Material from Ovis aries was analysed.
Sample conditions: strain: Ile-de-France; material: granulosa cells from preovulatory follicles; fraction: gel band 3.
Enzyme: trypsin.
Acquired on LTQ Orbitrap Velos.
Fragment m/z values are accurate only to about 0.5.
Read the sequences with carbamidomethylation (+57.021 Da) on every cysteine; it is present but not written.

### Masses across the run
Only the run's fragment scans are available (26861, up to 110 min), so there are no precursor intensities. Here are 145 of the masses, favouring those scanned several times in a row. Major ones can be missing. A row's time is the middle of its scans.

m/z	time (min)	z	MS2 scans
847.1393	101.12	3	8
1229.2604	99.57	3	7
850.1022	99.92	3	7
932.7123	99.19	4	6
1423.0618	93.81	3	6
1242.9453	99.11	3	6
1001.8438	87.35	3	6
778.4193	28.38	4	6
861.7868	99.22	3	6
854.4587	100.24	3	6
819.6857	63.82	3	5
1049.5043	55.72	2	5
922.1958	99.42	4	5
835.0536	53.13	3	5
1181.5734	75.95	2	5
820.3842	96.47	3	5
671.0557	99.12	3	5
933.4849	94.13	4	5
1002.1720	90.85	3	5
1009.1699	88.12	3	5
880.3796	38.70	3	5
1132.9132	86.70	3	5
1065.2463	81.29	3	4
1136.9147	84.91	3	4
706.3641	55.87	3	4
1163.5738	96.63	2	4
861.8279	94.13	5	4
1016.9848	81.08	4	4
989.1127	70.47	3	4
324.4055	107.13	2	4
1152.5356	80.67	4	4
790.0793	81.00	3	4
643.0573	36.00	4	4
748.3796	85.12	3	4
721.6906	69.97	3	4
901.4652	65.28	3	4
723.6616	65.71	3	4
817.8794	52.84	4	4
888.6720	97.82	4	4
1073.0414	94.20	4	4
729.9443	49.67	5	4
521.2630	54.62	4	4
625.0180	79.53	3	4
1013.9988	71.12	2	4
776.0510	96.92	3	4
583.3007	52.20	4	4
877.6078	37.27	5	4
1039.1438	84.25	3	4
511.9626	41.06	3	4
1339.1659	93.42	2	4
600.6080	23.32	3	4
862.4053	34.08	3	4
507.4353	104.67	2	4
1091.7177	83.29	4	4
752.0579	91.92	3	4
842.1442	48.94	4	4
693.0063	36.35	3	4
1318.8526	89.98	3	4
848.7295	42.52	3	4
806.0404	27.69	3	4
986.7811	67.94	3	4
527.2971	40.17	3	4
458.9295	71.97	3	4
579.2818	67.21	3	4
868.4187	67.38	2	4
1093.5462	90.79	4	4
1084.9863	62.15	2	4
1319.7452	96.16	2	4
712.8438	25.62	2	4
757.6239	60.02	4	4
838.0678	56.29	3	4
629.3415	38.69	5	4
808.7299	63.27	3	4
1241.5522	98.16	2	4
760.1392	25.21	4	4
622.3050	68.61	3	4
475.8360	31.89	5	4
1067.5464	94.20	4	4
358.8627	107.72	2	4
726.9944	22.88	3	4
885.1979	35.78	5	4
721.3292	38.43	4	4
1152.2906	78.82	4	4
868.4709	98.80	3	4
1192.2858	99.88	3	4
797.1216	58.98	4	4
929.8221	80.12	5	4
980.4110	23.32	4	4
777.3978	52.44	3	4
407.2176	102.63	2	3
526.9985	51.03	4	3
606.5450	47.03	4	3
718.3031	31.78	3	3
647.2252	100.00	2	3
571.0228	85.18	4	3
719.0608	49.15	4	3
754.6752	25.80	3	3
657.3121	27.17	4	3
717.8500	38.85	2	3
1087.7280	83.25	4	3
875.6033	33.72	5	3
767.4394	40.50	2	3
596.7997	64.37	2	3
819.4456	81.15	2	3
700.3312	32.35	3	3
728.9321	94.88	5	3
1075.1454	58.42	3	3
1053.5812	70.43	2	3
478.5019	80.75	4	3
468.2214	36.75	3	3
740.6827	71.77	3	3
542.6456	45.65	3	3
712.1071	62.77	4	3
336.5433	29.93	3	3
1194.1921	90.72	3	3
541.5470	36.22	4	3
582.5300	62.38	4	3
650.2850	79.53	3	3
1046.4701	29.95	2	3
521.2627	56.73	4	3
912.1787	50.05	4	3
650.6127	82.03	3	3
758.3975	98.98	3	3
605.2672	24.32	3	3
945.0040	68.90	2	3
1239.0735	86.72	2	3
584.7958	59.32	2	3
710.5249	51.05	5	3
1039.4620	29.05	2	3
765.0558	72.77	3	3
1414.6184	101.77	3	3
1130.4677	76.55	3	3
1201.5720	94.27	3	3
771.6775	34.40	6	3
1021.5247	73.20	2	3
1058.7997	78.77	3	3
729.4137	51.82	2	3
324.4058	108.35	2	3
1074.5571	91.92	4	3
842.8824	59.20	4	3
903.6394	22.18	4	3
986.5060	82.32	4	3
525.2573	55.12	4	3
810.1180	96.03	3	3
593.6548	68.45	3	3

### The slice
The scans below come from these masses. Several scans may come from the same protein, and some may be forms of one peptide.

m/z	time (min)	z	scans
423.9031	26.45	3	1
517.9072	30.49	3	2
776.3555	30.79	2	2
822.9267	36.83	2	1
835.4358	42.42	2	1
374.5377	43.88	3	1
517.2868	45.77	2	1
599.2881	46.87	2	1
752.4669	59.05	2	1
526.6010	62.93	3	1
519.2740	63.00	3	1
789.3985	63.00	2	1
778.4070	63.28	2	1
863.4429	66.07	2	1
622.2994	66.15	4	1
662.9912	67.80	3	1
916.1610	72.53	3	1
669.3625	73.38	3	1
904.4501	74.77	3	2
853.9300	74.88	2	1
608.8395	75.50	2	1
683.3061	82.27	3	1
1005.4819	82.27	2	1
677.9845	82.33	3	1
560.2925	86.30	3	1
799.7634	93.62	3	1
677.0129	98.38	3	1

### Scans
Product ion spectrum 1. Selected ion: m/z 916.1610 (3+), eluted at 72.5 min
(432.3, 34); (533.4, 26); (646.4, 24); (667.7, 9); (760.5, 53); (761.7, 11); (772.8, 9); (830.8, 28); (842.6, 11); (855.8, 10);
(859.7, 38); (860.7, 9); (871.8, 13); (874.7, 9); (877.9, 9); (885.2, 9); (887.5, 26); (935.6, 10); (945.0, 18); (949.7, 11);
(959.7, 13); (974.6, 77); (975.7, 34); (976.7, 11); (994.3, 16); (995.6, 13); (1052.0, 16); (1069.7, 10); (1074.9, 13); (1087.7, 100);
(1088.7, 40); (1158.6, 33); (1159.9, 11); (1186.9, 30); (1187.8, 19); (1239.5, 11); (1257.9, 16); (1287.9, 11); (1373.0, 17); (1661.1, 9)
Peptide call: GLVGPLEAHKEGSVDAVLDVNLTGTVR
Estimated confidence: 0.90
Marked peaks: y10 = 1087.7; y9 = 974.6; y7 = 760.5; y10 13C = 1088.7; y8 = 859.7; y9 13C = 975.7; y4 = 432.3; y11 or b24++ = 1186.9; b17++ = 830.8; b18++ = 887.5; y5 = 533.4; y6 = 646.4; b19++ = 945.0; y13 = 1373.0; y12 = 1257.9; b20++ = 994.3; y24++ = 1239.5; y7 13C = 761.7; y8-NH3 = 842.6; y10-H2O = 1069.7; b19-H2O++ = 935.6; b9 = 874.7; b23+++ or b16-NH3++ = 772.8; y8 13C = 860.7

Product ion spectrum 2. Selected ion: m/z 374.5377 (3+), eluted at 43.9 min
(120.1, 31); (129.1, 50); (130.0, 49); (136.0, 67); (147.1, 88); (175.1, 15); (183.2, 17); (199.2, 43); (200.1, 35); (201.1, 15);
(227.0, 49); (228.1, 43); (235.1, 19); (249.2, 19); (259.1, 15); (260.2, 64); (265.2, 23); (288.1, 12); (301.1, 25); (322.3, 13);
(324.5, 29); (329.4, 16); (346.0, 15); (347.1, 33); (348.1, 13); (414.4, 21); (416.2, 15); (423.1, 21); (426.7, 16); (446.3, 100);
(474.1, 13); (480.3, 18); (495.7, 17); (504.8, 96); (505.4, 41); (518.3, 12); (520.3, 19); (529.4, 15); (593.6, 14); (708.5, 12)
Peptide call: LYHDFSVLK
Estimated confidence: 0.99
Marked peaks: y4 = 446.3; y8++ = 504.8; y1 = 147.1; immonium Y = 136.0; y2 = 260.2; y1-H2O = 129.1; immonium F = 120.1; b4++ = 265.2; b3 or y7-H2O++ = 414.4; y7++ or b7-H2O++ = 423.1; a2 = 249.2; b2-H2O = 259.1; b4 = 529.4; y5 = 593.6; y6 = 708.5

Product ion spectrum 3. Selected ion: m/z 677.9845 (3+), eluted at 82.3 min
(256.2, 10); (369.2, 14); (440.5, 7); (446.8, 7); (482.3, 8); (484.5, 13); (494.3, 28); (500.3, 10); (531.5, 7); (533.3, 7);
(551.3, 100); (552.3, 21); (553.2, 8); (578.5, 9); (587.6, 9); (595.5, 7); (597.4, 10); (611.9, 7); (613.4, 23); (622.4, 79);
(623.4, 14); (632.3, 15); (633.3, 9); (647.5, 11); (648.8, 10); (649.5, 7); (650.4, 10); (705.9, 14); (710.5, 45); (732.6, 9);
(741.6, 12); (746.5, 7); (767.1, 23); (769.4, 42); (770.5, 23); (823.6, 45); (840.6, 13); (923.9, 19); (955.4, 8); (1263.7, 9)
Peptide call: DASIILGQEQDAFAGGFDR plus a sodium ion in place of a proton (+21.982 Da), site not determined
Estimated confidence: 0.90
Marked peaks: y5 = 551.3; y6 = 622.4; y15++ = 823.6; y13++ = 710.5; y7 = 769.4; y4 = 494.3; y14++ = 767.1; b6 = 613.4; y7 13C = 770.5; y5 13C = 552.3; y17++ = 923.9; b12++ = 632.3; b13++ = 705.9; b4-H2O = 369.2; y6 13C = 623.4; y8 = 840.6; b14++ = 741.6; b3-H2O = 256.2; b5 = 500.3; b14-H2O++ = 732.6; b12 = 1263.7; y9 = 955.4; b5-H2O = 482.3; b6-H2O = 595.5

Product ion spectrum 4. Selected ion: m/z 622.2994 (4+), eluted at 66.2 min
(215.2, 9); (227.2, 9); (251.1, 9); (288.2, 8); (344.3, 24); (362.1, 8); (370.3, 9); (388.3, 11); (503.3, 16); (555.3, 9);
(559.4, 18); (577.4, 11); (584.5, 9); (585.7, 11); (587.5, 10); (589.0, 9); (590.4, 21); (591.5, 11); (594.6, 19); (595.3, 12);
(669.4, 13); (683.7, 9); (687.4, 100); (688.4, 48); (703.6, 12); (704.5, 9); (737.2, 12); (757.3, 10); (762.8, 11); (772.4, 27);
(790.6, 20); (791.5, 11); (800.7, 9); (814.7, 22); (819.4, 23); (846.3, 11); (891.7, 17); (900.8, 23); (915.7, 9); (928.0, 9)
Peptide call: ATDFVVPGPGKVEISYTPSDGSPK plus a calcium ion in place of two protons (+37.947 Da), site not determined
Estimated confidence: 0.40
Also possible: YSAM[+15.9949]DNHYECLNRLSLDLKK, probability 0.10
More than one peptide fits the precursor and some of the fragments.
Marked peaks (top candidate): y7 = 687.4; y7 13C = 688.4; y22+++ = 772.4; y7++ = 344.3; b17++ = 900.8; y6 = 590.4; b17-H2O++ = 891.7; y5 = 503.3; y7-H2O = 669.4; y6 13C = 591.5; y4 = 388.3; y4-H2O = 370.3; y2-NH3 = 227.2; b3 = 288.2

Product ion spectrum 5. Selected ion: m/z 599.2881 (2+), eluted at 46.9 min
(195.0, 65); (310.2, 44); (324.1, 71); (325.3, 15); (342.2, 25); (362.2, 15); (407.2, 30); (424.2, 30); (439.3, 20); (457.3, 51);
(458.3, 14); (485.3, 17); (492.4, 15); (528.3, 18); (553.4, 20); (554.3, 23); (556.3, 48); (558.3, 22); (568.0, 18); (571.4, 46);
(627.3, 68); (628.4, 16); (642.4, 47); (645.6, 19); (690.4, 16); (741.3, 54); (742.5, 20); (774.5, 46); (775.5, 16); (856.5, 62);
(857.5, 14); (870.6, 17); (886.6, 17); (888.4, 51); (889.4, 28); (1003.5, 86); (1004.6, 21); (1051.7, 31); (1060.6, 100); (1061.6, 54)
Peptide call: HGFDVAFNYK
Estimated confidence: 0.99
Marked peaks: y9 = 1060.6; y8 = 1003.5; b3-H2O = 324.1; b6 = 627.3; b2 = 195.0; y7 = 856.5; y6 = 741.3; y9 13C = 1061.6; b8 = 888.4; b4 = 457.3; b5 = 556.3; y5 = 642.4; y4 = 571.4; b7 = 774.5; y2 = 310.2; y3 = 424.2; y3-NH3 = 407.2; b8 13C = 889.4; b3 = 342.2; y4-NH3 = 554.3; y8 13C = 1004.6; y6 13C = 742.5; y4-H2O = 553.4; b4-H2O = 439.3; a5 = 528.3; b6 13C = 628.4; b7 13C = 775.5; b4 13C = 458.3; y7 13C = 857.5

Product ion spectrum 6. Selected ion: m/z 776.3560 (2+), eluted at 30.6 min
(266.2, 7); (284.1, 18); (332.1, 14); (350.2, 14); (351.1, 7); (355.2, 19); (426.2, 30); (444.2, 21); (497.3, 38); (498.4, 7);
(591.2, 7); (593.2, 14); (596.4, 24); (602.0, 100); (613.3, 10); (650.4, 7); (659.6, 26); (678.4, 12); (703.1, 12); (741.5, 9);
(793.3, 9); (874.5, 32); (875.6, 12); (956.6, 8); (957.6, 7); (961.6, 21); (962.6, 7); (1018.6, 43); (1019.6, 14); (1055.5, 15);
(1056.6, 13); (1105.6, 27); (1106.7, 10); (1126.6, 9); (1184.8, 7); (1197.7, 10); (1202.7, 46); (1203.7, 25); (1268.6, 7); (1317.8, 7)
Peptide call: FSDPSGSDYVAAAHK
Estimated confidence: 0.99
Marked peaks: y12++ = 602.0; y12 = 1202.7; y10 = 1018.6; y5 = 497.3; y8 = 874.5; y4 = 426.2; y11 = 1105.6; y13++ = 659.6; y12 13C = 1203.7; y6 = 596.4; y9 = 961.6; y3 = 355.2; y2 = 284.1; b10 = 1055.5; b3-H2O = 332.1; y10 13C = 1019.6; b3 = 350.2; y8 13C = 875.6; b7 = 678.4; y14++ = 703.1; b12 = 1197.7; y11 13C = 1106.7; b11 = 1126.6; y7-H2O = 741.5; b8 = 793.3; b9 = 956.6; y12-H2O = 1184.8; y9 13C = 962.6; y13 = 1317.8; y2-H2O = 266.2; b13 = 1268.6; y5 13C = 498.4; b6 = 591.2

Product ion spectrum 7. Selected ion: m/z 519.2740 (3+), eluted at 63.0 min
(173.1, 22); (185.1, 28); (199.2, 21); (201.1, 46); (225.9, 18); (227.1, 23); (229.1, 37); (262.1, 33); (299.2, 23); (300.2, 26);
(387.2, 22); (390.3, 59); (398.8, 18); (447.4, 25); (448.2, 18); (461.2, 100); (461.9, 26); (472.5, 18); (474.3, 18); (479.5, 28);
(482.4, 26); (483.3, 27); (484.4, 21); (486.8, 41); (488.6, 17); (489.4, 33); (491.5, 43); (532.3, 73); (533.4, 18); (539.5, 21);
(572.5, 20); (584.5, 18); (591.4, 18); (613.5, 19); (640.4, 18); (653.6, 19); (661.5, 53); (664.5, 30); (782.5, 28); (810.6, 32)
Peptide call: DLASQGPLLEAAQSR
Estimated confidence: 0.99
Marked peaks: y4 = 461.2; y5 = 532.3; y3 = 390.3; y6 = 661.5; a2 = 201.1; b2 = 229.1; y2 = 262.1; y13++ = 664.5; b8 = 782.5; b3 = 300.2; b4 = 387.2; b11-H2O++ = 539.5; y5 13C = 533.4

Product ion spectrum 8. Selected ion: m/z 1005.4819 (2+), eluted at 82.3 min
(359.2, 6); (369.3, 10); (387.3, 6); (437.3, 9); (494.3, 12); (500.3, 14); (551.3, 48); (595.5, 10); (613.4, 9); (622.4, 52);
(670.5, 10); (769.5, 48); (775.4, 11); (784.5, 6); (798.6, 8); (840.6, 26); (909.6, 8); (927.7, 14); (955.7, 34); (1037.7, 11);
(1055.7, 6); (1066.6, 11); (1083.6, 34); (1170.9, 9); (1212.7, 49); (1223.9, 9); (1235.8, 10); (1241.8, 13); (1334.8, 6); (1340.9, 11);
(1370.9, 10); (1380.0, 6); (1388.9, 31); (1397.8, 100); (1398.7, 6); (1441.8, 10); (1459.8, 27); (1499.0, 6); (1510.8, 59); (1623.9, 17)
Relative to scan 3, the neutral mass is about 21.98 Da lighter. Recurring here: that scan's b5, b6, y4, y5, y6, y7, y8 and y9. Moved by the same mass: scan 3's b12 to 1241.8.
Peptide call: DASIILGQEQDAFAGGFDR
Estimated confidence: 0.99
Marked peaks: y13 = 1397.8; y14 = 1510.8; y6 = 622.4; y11 = 1212.7; y7 = 769.5; y5 = 551.3; y10 = 1083.6; y9 = 955.7; b13 = 1388.9; b14 = 1459.8; y8 = 840.6; y15 = 1623.9; b9 = 927.7; b5 = 500.3; b12 = 1241.8; y4 = 494.3; b10-H2O = 1037.7; y10-NH3 = 1066.6; b13-H2O = 1370.9; b4-H2O = 369.3; b6-H2O = 595.5; b7 = 670.5; b14-H2O = 1441.8; y3 = 437.3; b11 = 1170.9; b6 = 613.4; b8 = 798.6; b9-H2O = 909.6; b4 = 387.3; y13 13C = 1398.7; b15-H2O = 1499.0; a4 = 359.2; b10 = 1055.7

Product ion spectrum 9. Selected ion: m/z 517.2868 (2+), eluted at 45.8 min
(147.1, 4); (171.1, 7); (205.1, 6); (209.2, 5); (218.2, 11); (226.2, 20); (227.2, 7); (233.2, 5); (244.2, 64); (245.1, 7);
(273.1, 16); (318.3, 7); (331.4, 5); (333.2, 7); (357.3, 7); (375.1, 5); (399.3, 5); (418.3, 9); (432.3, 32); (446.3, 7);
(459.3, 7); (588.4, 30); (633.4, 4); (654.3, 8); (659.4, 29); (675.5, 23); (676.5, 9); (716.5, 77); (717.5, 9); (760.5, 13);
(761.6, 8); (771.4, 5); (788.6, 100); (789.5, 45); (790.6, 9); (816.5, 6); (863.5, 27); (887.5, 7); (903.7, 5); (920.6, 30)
Peptide call: IGFGAEQLAK
Estimated confidence: 0.99
Marked peaks: y7 = 716.5; y8++ = 432.3; y9 = 920.6; y5 = 588.4; y6 = 659.4; y8 = 863.5; a7 = 675.5; y2 = 218.2; y7 13C = 717.5; a5 = 418.3; b3 = 318.3; b5 = 446.3; b9 = 887.5; b4-H2O = 357.3; b2 = 171.1; y4 = 459.3; b8 = 816.5; y3 = 331.4; y1 = 147.1

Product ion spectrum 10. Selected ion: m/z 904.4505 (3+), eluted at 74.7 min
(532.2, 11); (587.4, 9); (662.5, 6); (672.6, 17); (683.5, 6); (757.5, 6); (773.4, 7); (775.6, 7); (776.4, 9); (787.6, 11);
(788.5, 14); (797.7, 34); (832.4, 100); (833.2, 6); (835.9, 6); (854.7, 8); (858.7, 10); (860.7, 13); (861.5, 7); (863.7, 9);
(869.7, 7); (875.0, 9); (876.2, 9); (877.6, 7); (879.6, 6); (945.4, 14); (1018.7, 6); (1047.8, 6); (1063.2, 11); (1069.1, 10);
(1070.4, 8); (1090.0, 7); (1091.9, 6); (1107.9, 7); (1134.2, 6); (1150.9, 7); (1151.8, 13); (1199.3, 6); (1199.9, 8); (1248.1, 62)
Peptide call: GCPPGSLETLQLDVRDADSIAAAQAR
Estimated confidence: 0.85
Marked peaks: y24+++ = 832.4; y24++ = 1248.1; y13++ = 672.6; y8 = 787.6; b20++ = 1063.2; y6 = 587.4; y22++ = 1150.9; y7-NH3 = 683.5; y23++ = 1199.3; b22++ = 1134.2

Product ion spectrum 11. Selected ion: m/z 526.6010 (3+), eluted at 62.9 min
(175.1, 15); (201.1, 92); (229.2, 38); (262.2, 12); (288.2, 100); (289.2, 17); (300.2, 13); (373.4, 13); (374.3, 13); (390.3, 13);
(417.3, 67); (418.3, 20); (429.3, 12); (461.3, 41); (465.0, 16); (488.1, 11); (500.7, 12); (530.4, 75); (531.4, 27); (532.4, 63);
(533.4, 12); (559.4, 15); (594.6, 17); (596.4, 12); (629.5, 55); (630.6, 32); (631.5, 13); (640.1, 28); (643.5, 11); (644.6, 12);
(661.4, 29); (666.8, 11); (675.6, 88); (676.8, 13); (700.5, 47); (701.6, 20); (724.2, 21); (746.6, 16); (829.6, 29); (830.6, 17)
Peptide call: no reliable match

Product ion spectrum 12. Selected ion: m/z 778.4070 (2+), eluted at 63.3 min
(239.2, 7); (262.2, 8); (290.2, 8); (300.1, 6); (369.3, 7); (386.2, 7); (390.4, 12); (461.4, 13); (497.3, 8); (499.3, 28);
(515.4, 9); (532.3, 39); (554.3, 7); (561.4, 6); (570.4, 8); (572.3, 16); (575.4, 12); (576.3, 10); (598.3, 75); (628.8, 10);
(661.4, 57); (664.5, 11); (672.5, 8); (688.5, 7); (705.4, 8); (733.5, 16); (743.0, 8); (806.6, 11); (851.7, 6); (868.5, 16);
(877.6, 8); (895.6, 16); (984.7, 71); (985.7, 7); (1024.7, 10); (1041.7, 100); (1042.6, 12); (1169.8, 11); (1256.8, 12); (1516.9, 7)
The same neutral mass as scan 7, in a different charge state and at about the same time. The peaks in common include scan 7's b3, y2, y3, y4, y5, y6 and y13++.
Peptide call: DLASQGPLLEAAQSR
Estimated confidence: 0.99
Marked peaks: y10 = 1041.7; y9 = 984.7; y6 = 661.4; y5 = 532.3; b6 = 572.3; b9 = 895.6; y4 = 461.4; y12 = 1256.8; y10 13C = 1042.6; y3 = 390.4; y13++ = 664.5; y11 = 1169.8; y12++ = 628.8; b10 = 1024.7; b5 = 515.4; b9-H2O = 877.6; b5-H2O = 497.3; y2 = 262.2; y9 13C = 985.7; b4-H2O = 369.3; b6-H2O = 554.3; b3 = 300.1

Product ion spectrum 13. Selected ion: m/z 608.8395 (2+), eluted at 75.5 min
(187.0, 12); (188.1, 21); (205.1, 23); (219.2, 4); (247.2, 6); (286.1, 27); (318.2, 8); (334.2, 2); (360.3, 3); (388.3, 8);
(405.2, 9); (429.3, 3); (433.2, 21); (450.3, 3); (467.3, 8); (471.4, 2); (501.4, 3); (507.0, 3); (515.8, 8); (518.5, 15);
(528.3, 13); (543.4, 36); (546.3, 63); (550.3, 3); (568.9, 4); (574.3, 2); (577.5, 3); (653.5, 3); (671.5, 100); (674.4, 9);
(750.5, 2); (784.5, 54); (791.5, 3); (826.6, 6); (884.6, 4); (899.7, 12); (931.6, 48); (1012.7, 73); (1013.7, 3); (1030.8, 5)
Peptide call: GEVFIKPQLW
Estimated confidence: 0.99
Marked peaks: y5 = 671.5; b9 = 1012.7; b5 = 546.3; y6 = 784.5; y7 = 931.6; y4 = 543.4; b3 = 286.1; y1 = 205.1; b4 = 433.2; y1-NH3 = 188.1; b5-H2O = 528.3; b8 = 899.7; b2 = 187.0; b6 = 674.4; a4 = 405.2; y8++ = 515.8; y2 = 318.2; y8 = 1030.8; y5-H2O = 653.5; y3-NH3 = 429.3; b8++ = 450.3

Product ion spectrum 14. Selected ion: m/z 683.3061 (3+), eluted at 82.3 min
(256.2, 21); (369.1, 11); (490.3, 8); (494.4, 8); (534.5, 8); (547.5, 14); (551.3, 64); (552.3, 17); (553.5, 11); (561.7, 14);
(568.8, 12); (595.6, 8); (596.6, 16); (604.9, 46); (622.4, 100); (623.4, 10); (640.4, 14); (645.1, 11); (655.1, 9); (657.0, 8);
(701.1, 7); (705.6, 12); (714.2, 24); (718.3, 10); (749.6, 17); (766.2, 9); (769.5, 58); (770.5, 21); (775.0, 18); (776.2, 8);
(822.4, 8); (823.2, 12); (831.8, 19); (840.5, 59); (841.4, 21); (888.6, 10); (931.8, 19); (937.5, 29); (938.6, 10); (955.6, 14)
Relative to scan 8, this peptide measures about 37.95 Da heavier. Recurring here: scan 8's y4, y5, y6, y7, y8 and y9.
Peptide call: DASIILGQEQDAFAGGFDR + a calcium ion in place of two protons (+37.947 Da) (site open)
Estimated confidence: 0.90
Marked peaks: y6 = 622.4; y5 = 551.3; y8 = 840.5; y7 = 769.5; b11++ = 604.9; b18++ or y9-H2O = 937.5; b13++ = 714.2; y8 13C = 841.4; y7 13C = 770.5; b3-H2O = 256.2; y17++ = 931.8; y15++ = 831.8; y14++ = 775.0; b14++ = 749.6; y5 13C = 552.3; b10++ = 547.5; y9 = 955.6; b12++ = 640.4; y13++ = 718.3; y6 13C = 623.4; b6-H2O = 595.6; y4 = 494.4

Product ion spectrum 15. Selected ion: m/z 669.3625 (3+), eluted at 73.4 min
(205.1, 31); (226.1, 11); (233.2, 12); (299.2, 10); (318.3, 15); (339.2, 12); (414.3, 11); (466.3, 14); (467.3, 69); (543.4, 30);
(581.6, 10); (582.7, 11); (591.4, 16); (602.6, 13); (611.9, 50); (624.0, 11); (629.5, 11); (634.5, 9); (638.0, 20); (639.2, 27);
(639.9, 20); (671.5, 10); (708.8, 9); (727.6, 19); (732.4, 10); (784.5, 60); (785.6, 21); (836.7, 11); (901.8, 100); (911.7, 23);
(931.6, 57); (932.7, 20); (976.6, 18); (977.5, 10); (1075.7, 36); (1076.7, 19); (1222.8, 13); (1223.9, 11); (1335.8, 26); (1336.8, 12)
Against scan 13, this peptide measures about 789.40 Da heavier. Shared peaks include that scan's y1, y2, y4, y5, y6 and y7. Shifted by that mass: that scan's b2 to 976.6 (b9 here), b3 to 1075.7 (b10 here), b4 to 1222.8 (b11 here), b5 to 1335.8 (b12 here).
Peptide call: ALNYEAKGEVFIKPQLW
Estimated confidence: 0.99
Marked peaks: b16++ = 901.8; y6 = 784.5; y7 = 931.6; b11++ = 611.9; b10 = 1075.7; y1 = 205.1; y4 = 543.4; b12 = 1335.8; y15++ = 911.7; y6 13C = 785.6; y7 13C = 932.7; b10 13C = 1076.7; b9 = 976.6; b5 = 591.4; y2 = 318.3; y7++ = 466.3; b11 = 1222.8; b12 13C = 1336.8; b11 13C = 1223.9; b9 13C = 977.5; y5 = 671.5; b3 = 299.2; b13++ = 732.4; y12++ = 708.8; a6 = 634.5

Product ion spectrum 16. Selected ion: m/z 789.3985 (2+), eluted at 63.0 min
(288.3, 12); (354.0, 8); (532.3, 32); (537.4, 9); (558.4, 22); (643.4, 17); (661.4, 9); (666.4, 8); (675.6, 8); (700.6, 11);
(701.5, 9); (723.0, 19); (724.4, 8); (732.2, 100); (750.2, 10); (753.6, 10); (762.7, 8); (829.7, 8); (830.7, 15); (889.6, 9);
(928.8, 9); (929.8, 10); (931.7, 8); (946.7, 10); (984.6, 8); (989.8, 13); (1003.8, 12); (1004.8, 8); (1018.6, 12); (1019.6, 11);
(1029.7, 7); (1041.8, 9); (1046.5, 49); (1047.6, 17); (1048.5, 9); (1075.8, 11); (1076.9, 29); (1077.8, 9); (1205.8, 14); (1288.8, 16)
Peptide call: no confident match

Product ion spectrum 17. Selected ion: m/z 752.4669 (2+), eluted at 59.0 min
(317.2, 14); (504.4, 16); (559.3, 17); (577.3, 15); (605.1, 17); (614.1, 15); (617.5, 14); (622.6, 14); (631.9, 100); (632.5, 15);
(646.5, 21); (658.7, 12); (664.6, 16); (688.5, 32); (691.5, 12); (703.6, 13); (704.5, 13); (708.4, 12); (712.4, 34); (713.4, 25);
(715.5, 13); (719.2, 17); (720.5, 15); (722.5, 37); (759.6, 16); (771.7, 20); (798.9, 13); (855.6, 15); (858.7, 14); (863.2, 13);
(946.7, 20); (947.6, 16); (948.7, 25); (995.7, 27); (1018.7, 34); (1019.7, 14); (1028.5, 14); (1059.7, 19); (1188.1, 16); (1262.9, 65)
Peptide call: KIPGIHVLSLEIGK
Estimated confidence: 0.99
Marked peaks: y12++ = 631.9; y12 = 1262.9; y13++ = 688.5; y9 = 995.7; y6 or b6 = 646.5; y5 = 559.3; y7 = 759.6; y8 or b8 = 858.7

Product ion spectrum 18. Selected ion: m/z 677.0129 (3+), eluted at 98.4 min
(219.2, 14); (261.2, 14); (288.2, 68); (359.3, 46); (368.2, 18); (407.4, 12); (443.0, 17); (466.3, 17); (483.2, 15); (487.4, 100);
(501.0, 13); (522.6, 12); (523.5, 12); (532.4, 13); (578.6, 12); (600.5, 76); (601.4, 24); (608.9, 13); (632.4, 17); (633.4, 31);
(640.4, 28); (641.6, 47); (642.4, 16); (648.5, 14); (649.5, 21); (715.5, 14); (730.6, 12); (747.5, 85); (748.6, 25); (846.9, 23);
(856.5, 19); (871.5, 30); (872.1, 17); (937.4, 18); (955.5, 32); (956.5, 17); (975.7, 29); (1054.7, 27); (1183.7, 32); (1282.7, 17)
Peptide call: EAGQDPEEVVEVFLQALR
Estimated confidence: 0.99
Marked peaks: y4 = 487.4; y6 = 747.5; y5 = 600.5; y2 = 288.2; b12++ = 641.6; y3 = 359.3; b9 = 955.5; b11 = 1183.7; b16++ = 871.5; y8 = 975.7; b10 = 1054.7; y6 13C = 748.6; y5 13C = 601.4; y7 = 846.9; b8 = 856.5; b4-H2O = 368.2; b9 13C = 956.5; b12 = 1282.7; b5-H2O = 483.2; b13++ = 715.5; y10-H2O++ = 578.6; y6-NH3 = 730.6

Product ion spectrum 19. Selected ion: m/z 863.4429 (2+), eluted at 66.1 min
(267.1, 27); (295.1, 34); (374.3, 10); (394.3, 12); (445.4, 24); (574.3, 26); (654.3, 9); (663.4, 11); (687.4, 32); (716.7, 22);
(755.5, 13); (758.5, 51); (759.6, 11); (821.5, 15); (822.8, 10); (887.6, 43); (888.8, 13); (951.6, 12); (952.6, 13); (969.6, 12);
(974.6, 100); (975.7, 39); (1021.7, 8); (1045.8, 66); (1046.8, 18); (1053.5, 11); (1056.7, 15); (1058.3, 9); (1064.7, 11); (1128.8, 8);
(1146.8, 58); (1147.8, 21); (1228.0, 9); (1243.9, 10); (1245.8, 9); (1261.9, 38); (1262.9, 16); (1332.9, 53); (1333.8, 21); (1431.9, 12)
Peptide call: FFVADTASEALEAAKR
Estimated confidence: 0.99
Marked peaks: y9 = 974.6; y10 = 1045.8; y11 = 1146.8; y13 = 1332.9; y7 = 758.5; y8 = 887.6; y9 13C = 975.7; y12 = 1261.9; b2 = 295.1; y6 = 687.4; a2 = 267.1; y5 or y11++ = 574.3; y4 = 445.4; y14++ = 716.7; y13 13C = 1333.8; y11 13C = 1147.8; y10 13C = 1046.8; y12 13C = 1262.9; b8-H2O = 821.5; y8 13C = 888.8; y14 = 1431.9; b3 = 394.3; b6-H2O = 663.4; y7 13C = 759.6; y3 = 374.3; b10-H2O = 1021.7; y11-H2O = 1128.8

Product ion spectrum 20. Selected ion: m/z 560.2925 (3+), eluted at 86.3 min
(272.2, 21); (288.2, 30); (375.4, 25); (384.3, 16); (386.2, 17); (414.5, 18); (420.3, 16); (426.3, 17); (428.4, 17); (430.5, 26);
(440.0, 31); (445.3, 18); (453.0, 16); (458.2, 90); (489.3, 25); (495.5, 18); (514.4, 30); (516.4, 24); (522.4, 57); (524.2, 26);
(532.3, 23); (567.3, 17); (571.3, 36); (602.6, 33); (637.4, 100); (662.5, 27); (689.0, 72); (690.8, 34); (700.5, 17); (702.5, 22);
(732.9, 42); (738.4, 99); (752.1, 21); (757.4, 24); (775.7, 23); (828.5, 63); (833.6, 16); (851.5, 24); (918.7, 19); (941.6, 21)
Peptide call: SAEAVLGEALTDFSLR
Estimated confidence: 0.99
Marked peaks: y5 = 637.4; y6 = 738.4; b5 = 458.2; b9 = 828.5; y4 = 522.4; b6 = 571.3; y2 or b3 = 288.2; y3 = 375.4; y7 = 851.5; b8 = 757.4; y14-H2O++ = 752.1; b10 = 941.6; y7++ = 426.3; y8-H2O++ = 453.0

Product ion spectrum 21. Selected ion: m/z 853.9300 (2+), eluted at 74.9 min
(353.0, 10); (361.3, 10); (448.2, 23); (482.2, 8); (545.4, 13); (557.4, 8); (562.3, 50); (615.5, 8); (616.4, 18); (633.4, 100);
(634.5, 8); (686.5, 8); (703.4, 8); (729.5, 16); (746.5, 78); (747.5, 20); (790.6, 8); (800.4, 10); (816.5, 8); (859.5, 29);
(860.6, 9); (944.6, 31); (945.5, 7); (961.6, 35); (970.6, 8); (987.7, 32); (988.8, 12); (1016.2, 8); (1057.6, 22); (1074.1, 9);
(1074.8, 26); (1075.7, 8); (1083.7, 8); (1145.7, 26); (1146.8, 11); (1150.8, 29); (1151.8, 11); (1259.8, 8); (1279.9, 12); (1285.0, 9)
Peptide call: LANEEYQILANSWR
Estimated confidence: 0.99
Marked peaks: y5 = 633.4; y6 = 746.5; y4 = 562.3; b8 = 961.6; y8 = 987.7; b8-NH3 = 944.6; y9 = 1150.8; y7 = 859.5; b9 = 1074.8; b10 = 1145.7; y3 = 448.2; b9-NH3 = 1057.6; y6 13C = 747.5; y5-NH3 = 616.4; y6-NH3 = 729.5; y4-NH3 = 545.4; y8 13C = 988.8; y10 = 1279.9; b10 13C = 1146.8; y9 13C = 1151.8; y2 = 361.3; y7 13C = 860.6; b11 = 1259.8; y5-H2O = 615.5; y5 13C = 634.5; b9 13C = 1075.7; y8-NH3 = 970.6; b5 = 557.4; b6-NH3 = 703.4; b8-NH3 13C = 945.5

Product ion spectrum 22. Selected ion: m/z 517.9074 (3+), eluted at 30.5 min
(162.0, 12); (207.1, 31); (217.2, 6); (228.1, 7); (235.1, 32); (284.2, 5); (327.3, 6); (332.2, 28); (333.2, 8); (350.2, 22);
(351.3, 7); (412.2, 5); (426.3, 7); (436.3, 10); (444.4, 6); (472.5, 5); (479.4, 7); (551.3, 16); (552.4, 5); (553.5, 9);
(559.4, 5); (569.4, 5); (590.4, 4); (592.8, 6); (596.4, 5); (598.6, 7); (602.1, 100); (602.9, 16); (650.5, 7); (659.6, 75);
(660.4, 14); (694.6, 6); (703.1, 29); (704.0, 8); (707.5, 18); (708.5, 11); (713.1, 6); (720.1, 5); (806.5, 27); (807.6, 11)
Same neutral mass as scan 6, in a different charge state and at about the same time. The peaks in common include that scan's b3, y2, y4, y6, y12++ and y13++.
Peptide call: FSDPSGSDYVAAAHK
Estimated confidence: 0.99
Marked peaks: y12++ = 602.1; y13++ = 659.6; b2 = 235.1; a2 = 207.1; y14++ or b14++ = 703.1; b3-H2O = 332.2; b3 = 350.2; y11++ = 553.5; y4 = 426.3; b3 13C = 351.3; b2-H2O = 217.2; y6 = 596.4; y2 = 284.2; b12-H2O++ = 590.4

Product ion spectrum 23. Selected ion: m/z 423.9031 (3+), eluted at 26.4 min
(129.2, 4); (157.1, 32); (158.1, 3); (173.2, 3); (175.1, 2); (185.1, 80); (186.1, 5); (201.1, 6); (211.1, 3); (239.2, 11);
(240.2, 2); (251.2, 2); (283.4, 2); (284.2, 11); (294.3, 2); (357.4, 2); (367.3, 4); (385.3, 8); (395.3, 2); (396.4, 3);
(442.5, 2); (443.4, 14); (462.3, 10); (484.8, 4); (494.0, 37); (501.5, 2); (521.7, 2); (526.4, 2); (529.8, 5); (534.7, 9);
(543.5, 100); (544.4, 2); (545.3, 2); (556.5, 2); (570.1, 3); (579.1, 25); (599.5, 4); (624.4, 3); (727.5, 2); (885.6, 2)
Peptide call: IAVTGTGAHPAFK
Estimated confidence: 0.99
Marked peaks: y11++ or b6 = 543.5; b2 = 185.1; y10++ = 494.0; a2 = 157.1; y12++ = 579.1; y9++ = 443.4; b3 = 284.2; y4 = 462.3; y11-H2O++ or y11-NH3++ = 534.7; b4 = 385.3; b4-H2O = 367.3; y1-H2O = 129.2; y5 = 599.5; y9 = 885.6; y7 = 727.5; y2 = 294.3

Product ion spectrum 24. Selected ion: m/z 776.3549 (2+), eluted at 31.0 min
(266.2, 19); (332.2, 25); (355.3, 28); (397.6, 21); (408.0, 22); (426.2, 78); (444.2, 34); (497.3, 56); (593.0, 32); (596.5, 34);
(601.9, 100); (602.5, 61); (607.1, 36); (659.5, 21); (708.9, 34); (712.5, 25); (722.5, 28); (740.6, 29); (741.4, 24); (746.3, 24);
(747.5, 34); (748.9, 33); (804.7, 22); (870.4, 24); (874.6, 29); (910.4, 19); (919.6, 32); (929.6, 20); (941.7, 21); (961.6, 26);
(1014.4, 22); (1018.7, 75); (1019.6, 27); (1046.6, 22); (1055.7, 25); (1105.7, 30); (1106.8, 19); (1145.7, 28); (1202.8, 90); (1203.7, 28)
The same precursor as scan 6 and at about the same time. Shared peaks include scan 6's y6, y8, y9, y10, y11, y12, y12++ and y13++.
Peptide call: FSDPSGSDYVAAAHK
Estimated confidence: 0.99
Marked peaks: y12++ = 601.9; y12 = 1202.8; y4 = 426.2; y10 = 1018.7; y5 = 497.3; y6 = 596.5; y11 = 1105.7; y8 = 874.6; y12 13C = 1203.7; y3 = 355.3; y10 13C = 1019.6; y9 = 961.6; b3-H2O = 332.2; b10 = 1055.7; y13++ = 659.5; y2-H2O = 266.2; y11 13C = 1106.8

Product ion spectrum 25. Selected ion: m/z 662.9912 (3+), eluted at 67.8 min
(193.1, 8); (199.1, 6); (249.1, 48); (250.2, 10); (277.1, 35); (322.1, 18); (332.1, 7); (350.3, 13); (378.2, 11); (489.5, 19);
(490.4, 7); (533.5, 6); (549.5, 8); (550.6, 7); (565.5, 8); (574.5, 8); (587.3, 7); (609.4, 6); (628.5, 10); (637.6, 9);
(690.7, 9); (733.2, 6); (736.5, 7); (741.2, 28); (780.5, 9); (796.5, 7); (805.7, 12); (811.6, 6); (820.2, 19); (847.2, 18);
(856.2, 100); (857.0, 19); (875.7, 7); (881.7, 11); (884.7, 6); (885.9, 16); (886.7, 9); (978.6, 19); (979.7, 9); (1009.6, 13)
Peptide call: YLTETSGKEPTWNFWK
Estimated confidence: 0.90
Marked peaks: y14++ = 856.2; a2 = 249.1; b2 = 277.1; y12++ = 741.2; y7 = 978.6; b4-H2O = 489.5; y14-H2O++ = 847.2; a3 = 350.3; b9 = 1009.6; y13++ = 805.7; y6 = 881.7; b3 = 378.2; y11++ = 690.7; y5 = 780.5; y7 13C = 979.7; b4-H2O 13C = 490.4; y13-H2O++ = 796.5

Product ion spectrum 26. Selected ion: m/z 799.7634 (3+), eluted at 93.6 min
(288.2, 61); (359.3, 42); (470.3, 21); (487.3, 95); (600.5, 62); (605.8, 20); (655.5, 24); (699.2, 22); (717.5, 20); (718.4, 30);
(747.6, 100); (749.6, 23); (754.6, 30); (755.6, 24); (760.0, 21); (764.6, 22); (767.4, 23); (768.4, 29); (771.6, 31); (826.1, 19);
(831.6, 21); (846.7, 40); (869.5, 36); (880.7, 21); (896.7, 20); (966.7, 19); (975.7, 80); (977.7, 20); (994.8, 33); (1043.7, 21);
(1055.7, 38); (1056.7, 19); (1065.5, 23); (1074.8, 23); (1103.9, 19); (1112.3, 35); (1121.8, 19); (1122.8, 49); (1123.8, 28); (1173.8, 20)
Against scan 18, the neutral mass is about 368.25 Da heavier. Recurring here: that scan's y2, y3, y4, y5, y6, y7 and y8. Shifted by that mass, divided by the ion's charge: scan 18's b12++ to 826.1 (b15++ here), b16++ to 1055.7 (b19++ here).
Peptide call: VIREAGQDPEEVVEVFLQALR
Estimated confidence: 0.99
Marked peaks: y6 = 747.6; y4 = 487.3; y8 = 975.7; y5 = 600.5; y2 = 288.2; y3 = 359.3; y7 = 846.7; b19++ = 1055.7; b8 = 869.5; b20++ = 1112.3; b7 = 754.6; y9 = 1074.8; y10 = 1173.8; b15++ = 826.1; b9 = 966.7

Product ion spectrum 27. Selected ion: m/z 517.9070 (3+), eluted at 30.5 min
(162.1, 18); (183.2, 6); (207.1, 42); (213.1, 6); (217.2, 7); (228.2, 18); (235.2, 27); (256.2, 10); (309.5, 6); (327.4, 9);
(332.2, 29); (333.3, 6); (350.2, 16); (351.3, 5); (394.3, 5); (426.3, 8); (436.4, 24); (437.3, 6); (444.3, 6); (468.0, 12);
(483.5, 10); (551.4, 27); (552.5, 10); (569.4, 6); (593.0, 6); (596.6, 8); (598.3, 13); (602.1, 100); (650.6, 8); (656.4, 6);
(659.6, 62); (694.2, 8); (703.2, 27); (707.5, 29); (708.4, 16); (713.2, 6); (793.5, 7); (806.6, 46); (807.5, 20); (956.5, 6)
Same precursor as scan 22 and at about the same time. Shared peaks include scan 22's b2, b3, y4, y6, y12++ and y13++.
Peptide call: FSDPSGSDYVAAAHK
Estimated confidence: 0.99
Marked peaks: y12++ = 602.1; y13++ = 659.6; a2 = 207.1; b3-H2O = 332.2; b2 = 235.2; y14++ or b14++ = 703.2; b3 = 350.2; y6 = 596.6; y13-H2O++ = 650.6; y4 = 426.3; b2-H2O = 217.2; b8 = 793.5; y12-H2O++ = 593.0; b9 = 956.5; b3 13C = 351.3

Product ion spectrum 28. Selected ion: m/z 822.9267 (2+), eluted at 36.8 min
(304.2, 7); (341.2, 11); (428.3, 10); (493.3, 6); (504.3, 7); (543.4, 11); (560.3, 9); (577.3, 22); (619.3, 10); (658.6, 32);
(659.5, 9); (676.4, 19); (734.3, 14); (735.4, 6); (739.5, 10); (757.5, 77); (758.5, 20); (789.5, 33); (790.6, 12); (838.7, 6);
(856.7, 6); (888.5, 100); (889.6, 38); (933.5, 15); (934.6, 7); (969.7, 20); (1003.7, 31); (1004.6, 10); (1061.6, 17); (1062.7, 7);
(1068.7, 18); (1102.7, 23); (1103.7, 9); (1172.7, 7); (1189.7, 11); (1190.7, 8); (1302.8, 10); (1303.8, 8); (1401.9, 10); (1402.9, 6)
Peptide call: VTEGRVDVLVCNAGR
Estimated confidence: 0.99
Marked peaks: y8 = 888.5; b7 = 757.5; y8 13C = 889.6; y7 = 789.5; y12++ = 658.6; y9 = 1003.7; y10 = 1102.7; y5 = 577.3; b7 13C = 758.5; b9 = 969.7; y6 = 676.4; b10 = 1068.7; y7 13C = 790.6; b5 = 543.4; b7-H2O = 739.5; y9 13C = 1004.6; y10 13C = 1103.7; y5-NH3 = 560.3; b8 = 856.7; y9-H2O++ = 493.3; b8-H2O = 838.7

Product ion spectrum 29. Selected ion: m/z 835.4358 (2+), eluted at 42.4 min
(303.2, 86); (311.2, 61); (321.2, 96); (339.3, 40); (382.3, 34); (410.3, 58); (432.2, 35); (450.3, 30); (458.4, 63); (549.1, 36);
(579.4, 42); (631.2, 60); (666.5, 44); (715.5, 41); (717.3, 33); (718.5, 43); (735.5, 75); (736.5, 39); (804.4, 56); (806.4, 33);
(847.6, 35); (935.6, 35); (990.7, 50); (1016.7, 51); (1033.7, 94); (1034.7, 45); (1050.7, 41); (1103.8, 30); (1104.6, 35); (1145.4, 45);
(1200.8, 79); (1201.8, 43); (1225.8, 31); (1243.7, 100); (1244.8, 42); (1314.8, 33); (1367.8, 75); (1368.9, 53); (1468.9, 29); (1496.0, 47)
Peptide call: [-17.0265]-QKVAPLGEEFREGAR
Estimated confidence: 0.99
Marked peaks: b3-H2O = 321.2; y3 = 303.2; b12 = 1367.8; y6 = 735.5; a3 = 311.2; y11++ = 631.2; b4 = 410.3; b12 13C = 1368.9; b14 = 1496.0; y12++ = 666.5; y9 = 1050.7; b3 = 339.3; y6 13C = 736.5; b9 = 935.6; y4 = 432.2; b8 = 806.4

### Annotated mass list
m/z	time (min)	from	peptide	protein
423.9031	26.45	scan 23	IAVTGTGAHPAFK	Glutathione peroxidase (A0A6P7E783)
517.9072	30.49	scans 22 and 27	FSDPSGSDYVAAAHK	Bifunctional coenzyme A synthase (A0A836A4S7)
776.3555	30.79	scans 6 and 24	FSDPSGSDYVAAAHK	Bifunctional coenzyme A synthase (A0A836A4S7)
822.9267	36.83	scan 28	VTEGRVDVLVCNAGR	Bifunctional coenzyme A synthase (A0A836A4S7)
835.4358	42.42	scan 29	[-17.0265]-QKVAPLGEEFREGAR	Apolipoprotein A-I (A0A835ZSR3)
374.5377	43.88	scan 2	LYHDFSVLK	SERPING1
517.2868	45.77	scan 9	IGFGAEQLAK	TUSC3
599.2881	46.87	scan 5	HGFDVAFNYK	Prostaglandin reductase 1 (A0A836AC80)
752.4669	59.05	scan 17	KIPGIHVLSLEIGK	PPT1
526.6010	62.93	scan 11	unassigned	-
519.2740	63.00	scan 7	DLASQGPLLEAAQSR	Bifunctional coenzyme A synthase (A0A836A4S7)
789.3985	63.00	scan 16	unassigned	-
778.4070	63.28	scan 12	DLASQGPLLEAAQSR	Bifunctional coenzyme A synthase (A0A836A4S7)
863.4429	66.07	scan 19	FFVADTASEALEAAKR	SUCLG2
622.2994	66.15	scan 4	ATDFVVPGPGKVEISYTPSDGSPK plus a calcium ion in place of two protons (+37.947 Da), site not determined (only a guess)	a variant or close relative of IDH1, if the peptide is right
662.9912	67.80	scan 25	YLTETSGKEPTWNFWK	Glutathione peroxidase (A0A6P7E783)
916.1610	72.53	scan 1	GLVGPLEAHKEGSVDAVLDVNLTGTVR	Bifunctional coenzyme A synthase (A0A836A4S7)
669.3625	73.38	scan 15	ALNYEAKGEVFIKPQLW	CRP
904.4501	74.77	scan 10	GCPPGSLETLQLDVRDADSIAAAQAR	Bifunctional coenzyme A synthase (A0A836A4S7)
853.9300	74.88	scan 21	LANEEYQILANSWR	TUSC3
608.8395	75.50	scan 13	GEVFIKPQLW	CRP
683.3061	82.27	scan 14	DASIILGQEQDAFAGGFDR + a calcium ion in place of two protons (+37.947 Da) (site open)	CRP
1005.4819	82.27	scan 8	DASIILGQEQDAFAGGFDR	CRP
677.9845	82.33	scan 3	DASIILGQEQDAFAGGFDR with a sodium ion in place of a proton (+21.982 Da); the site is not settled	CRP
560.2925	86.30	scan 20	SAEAVLGEALTDFSLR	SERPING1
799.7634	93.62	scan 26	VIREAGQDPEEVVEVFLQALR	Bifunctional coenzyme A synthase (A0A836A4S7)
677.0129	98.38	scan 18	EAGQDPEEVVEVFLQALR	Bifunctional coenzyme A synthase (A0A836A4S7)

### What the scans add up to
- Scans 1, 6, 7, 10, 12, 18, 22, 24, 26, 27 and 28: 7 peptides of Bifunctional coenzyme A synthase (JEQ12_002733, A0A836A4S7). These scans cover residues 39-121, 226-246 and 268-282 of its 868 residues.
- Scans 2 and 20: 2 peptides of Uncharacterized protein (SERPING1, A0AC11EGN9). These scans cover residues 252-276 of its 609 residues.
- Scans 3, 8, 13, 14 and 15: 3 peptides of C-reactive protein (CRP, A0AC11DII0). These scans cover residues 149-167 and 208-224 of its 224 residues.
- Scans 9 and 21: 2 peptides of Tumor suppressor candidate 3 (TUSC3, A0AC11CGW0). These scans cover residues 104-117 and 171-180 of its 355 residues.
- Scans 23 and 25: 2 peptides of Glutathione peroxidase (JEQ12_000335, A0A6P7E783). These scans cover residues 117-145 of its 186 residues.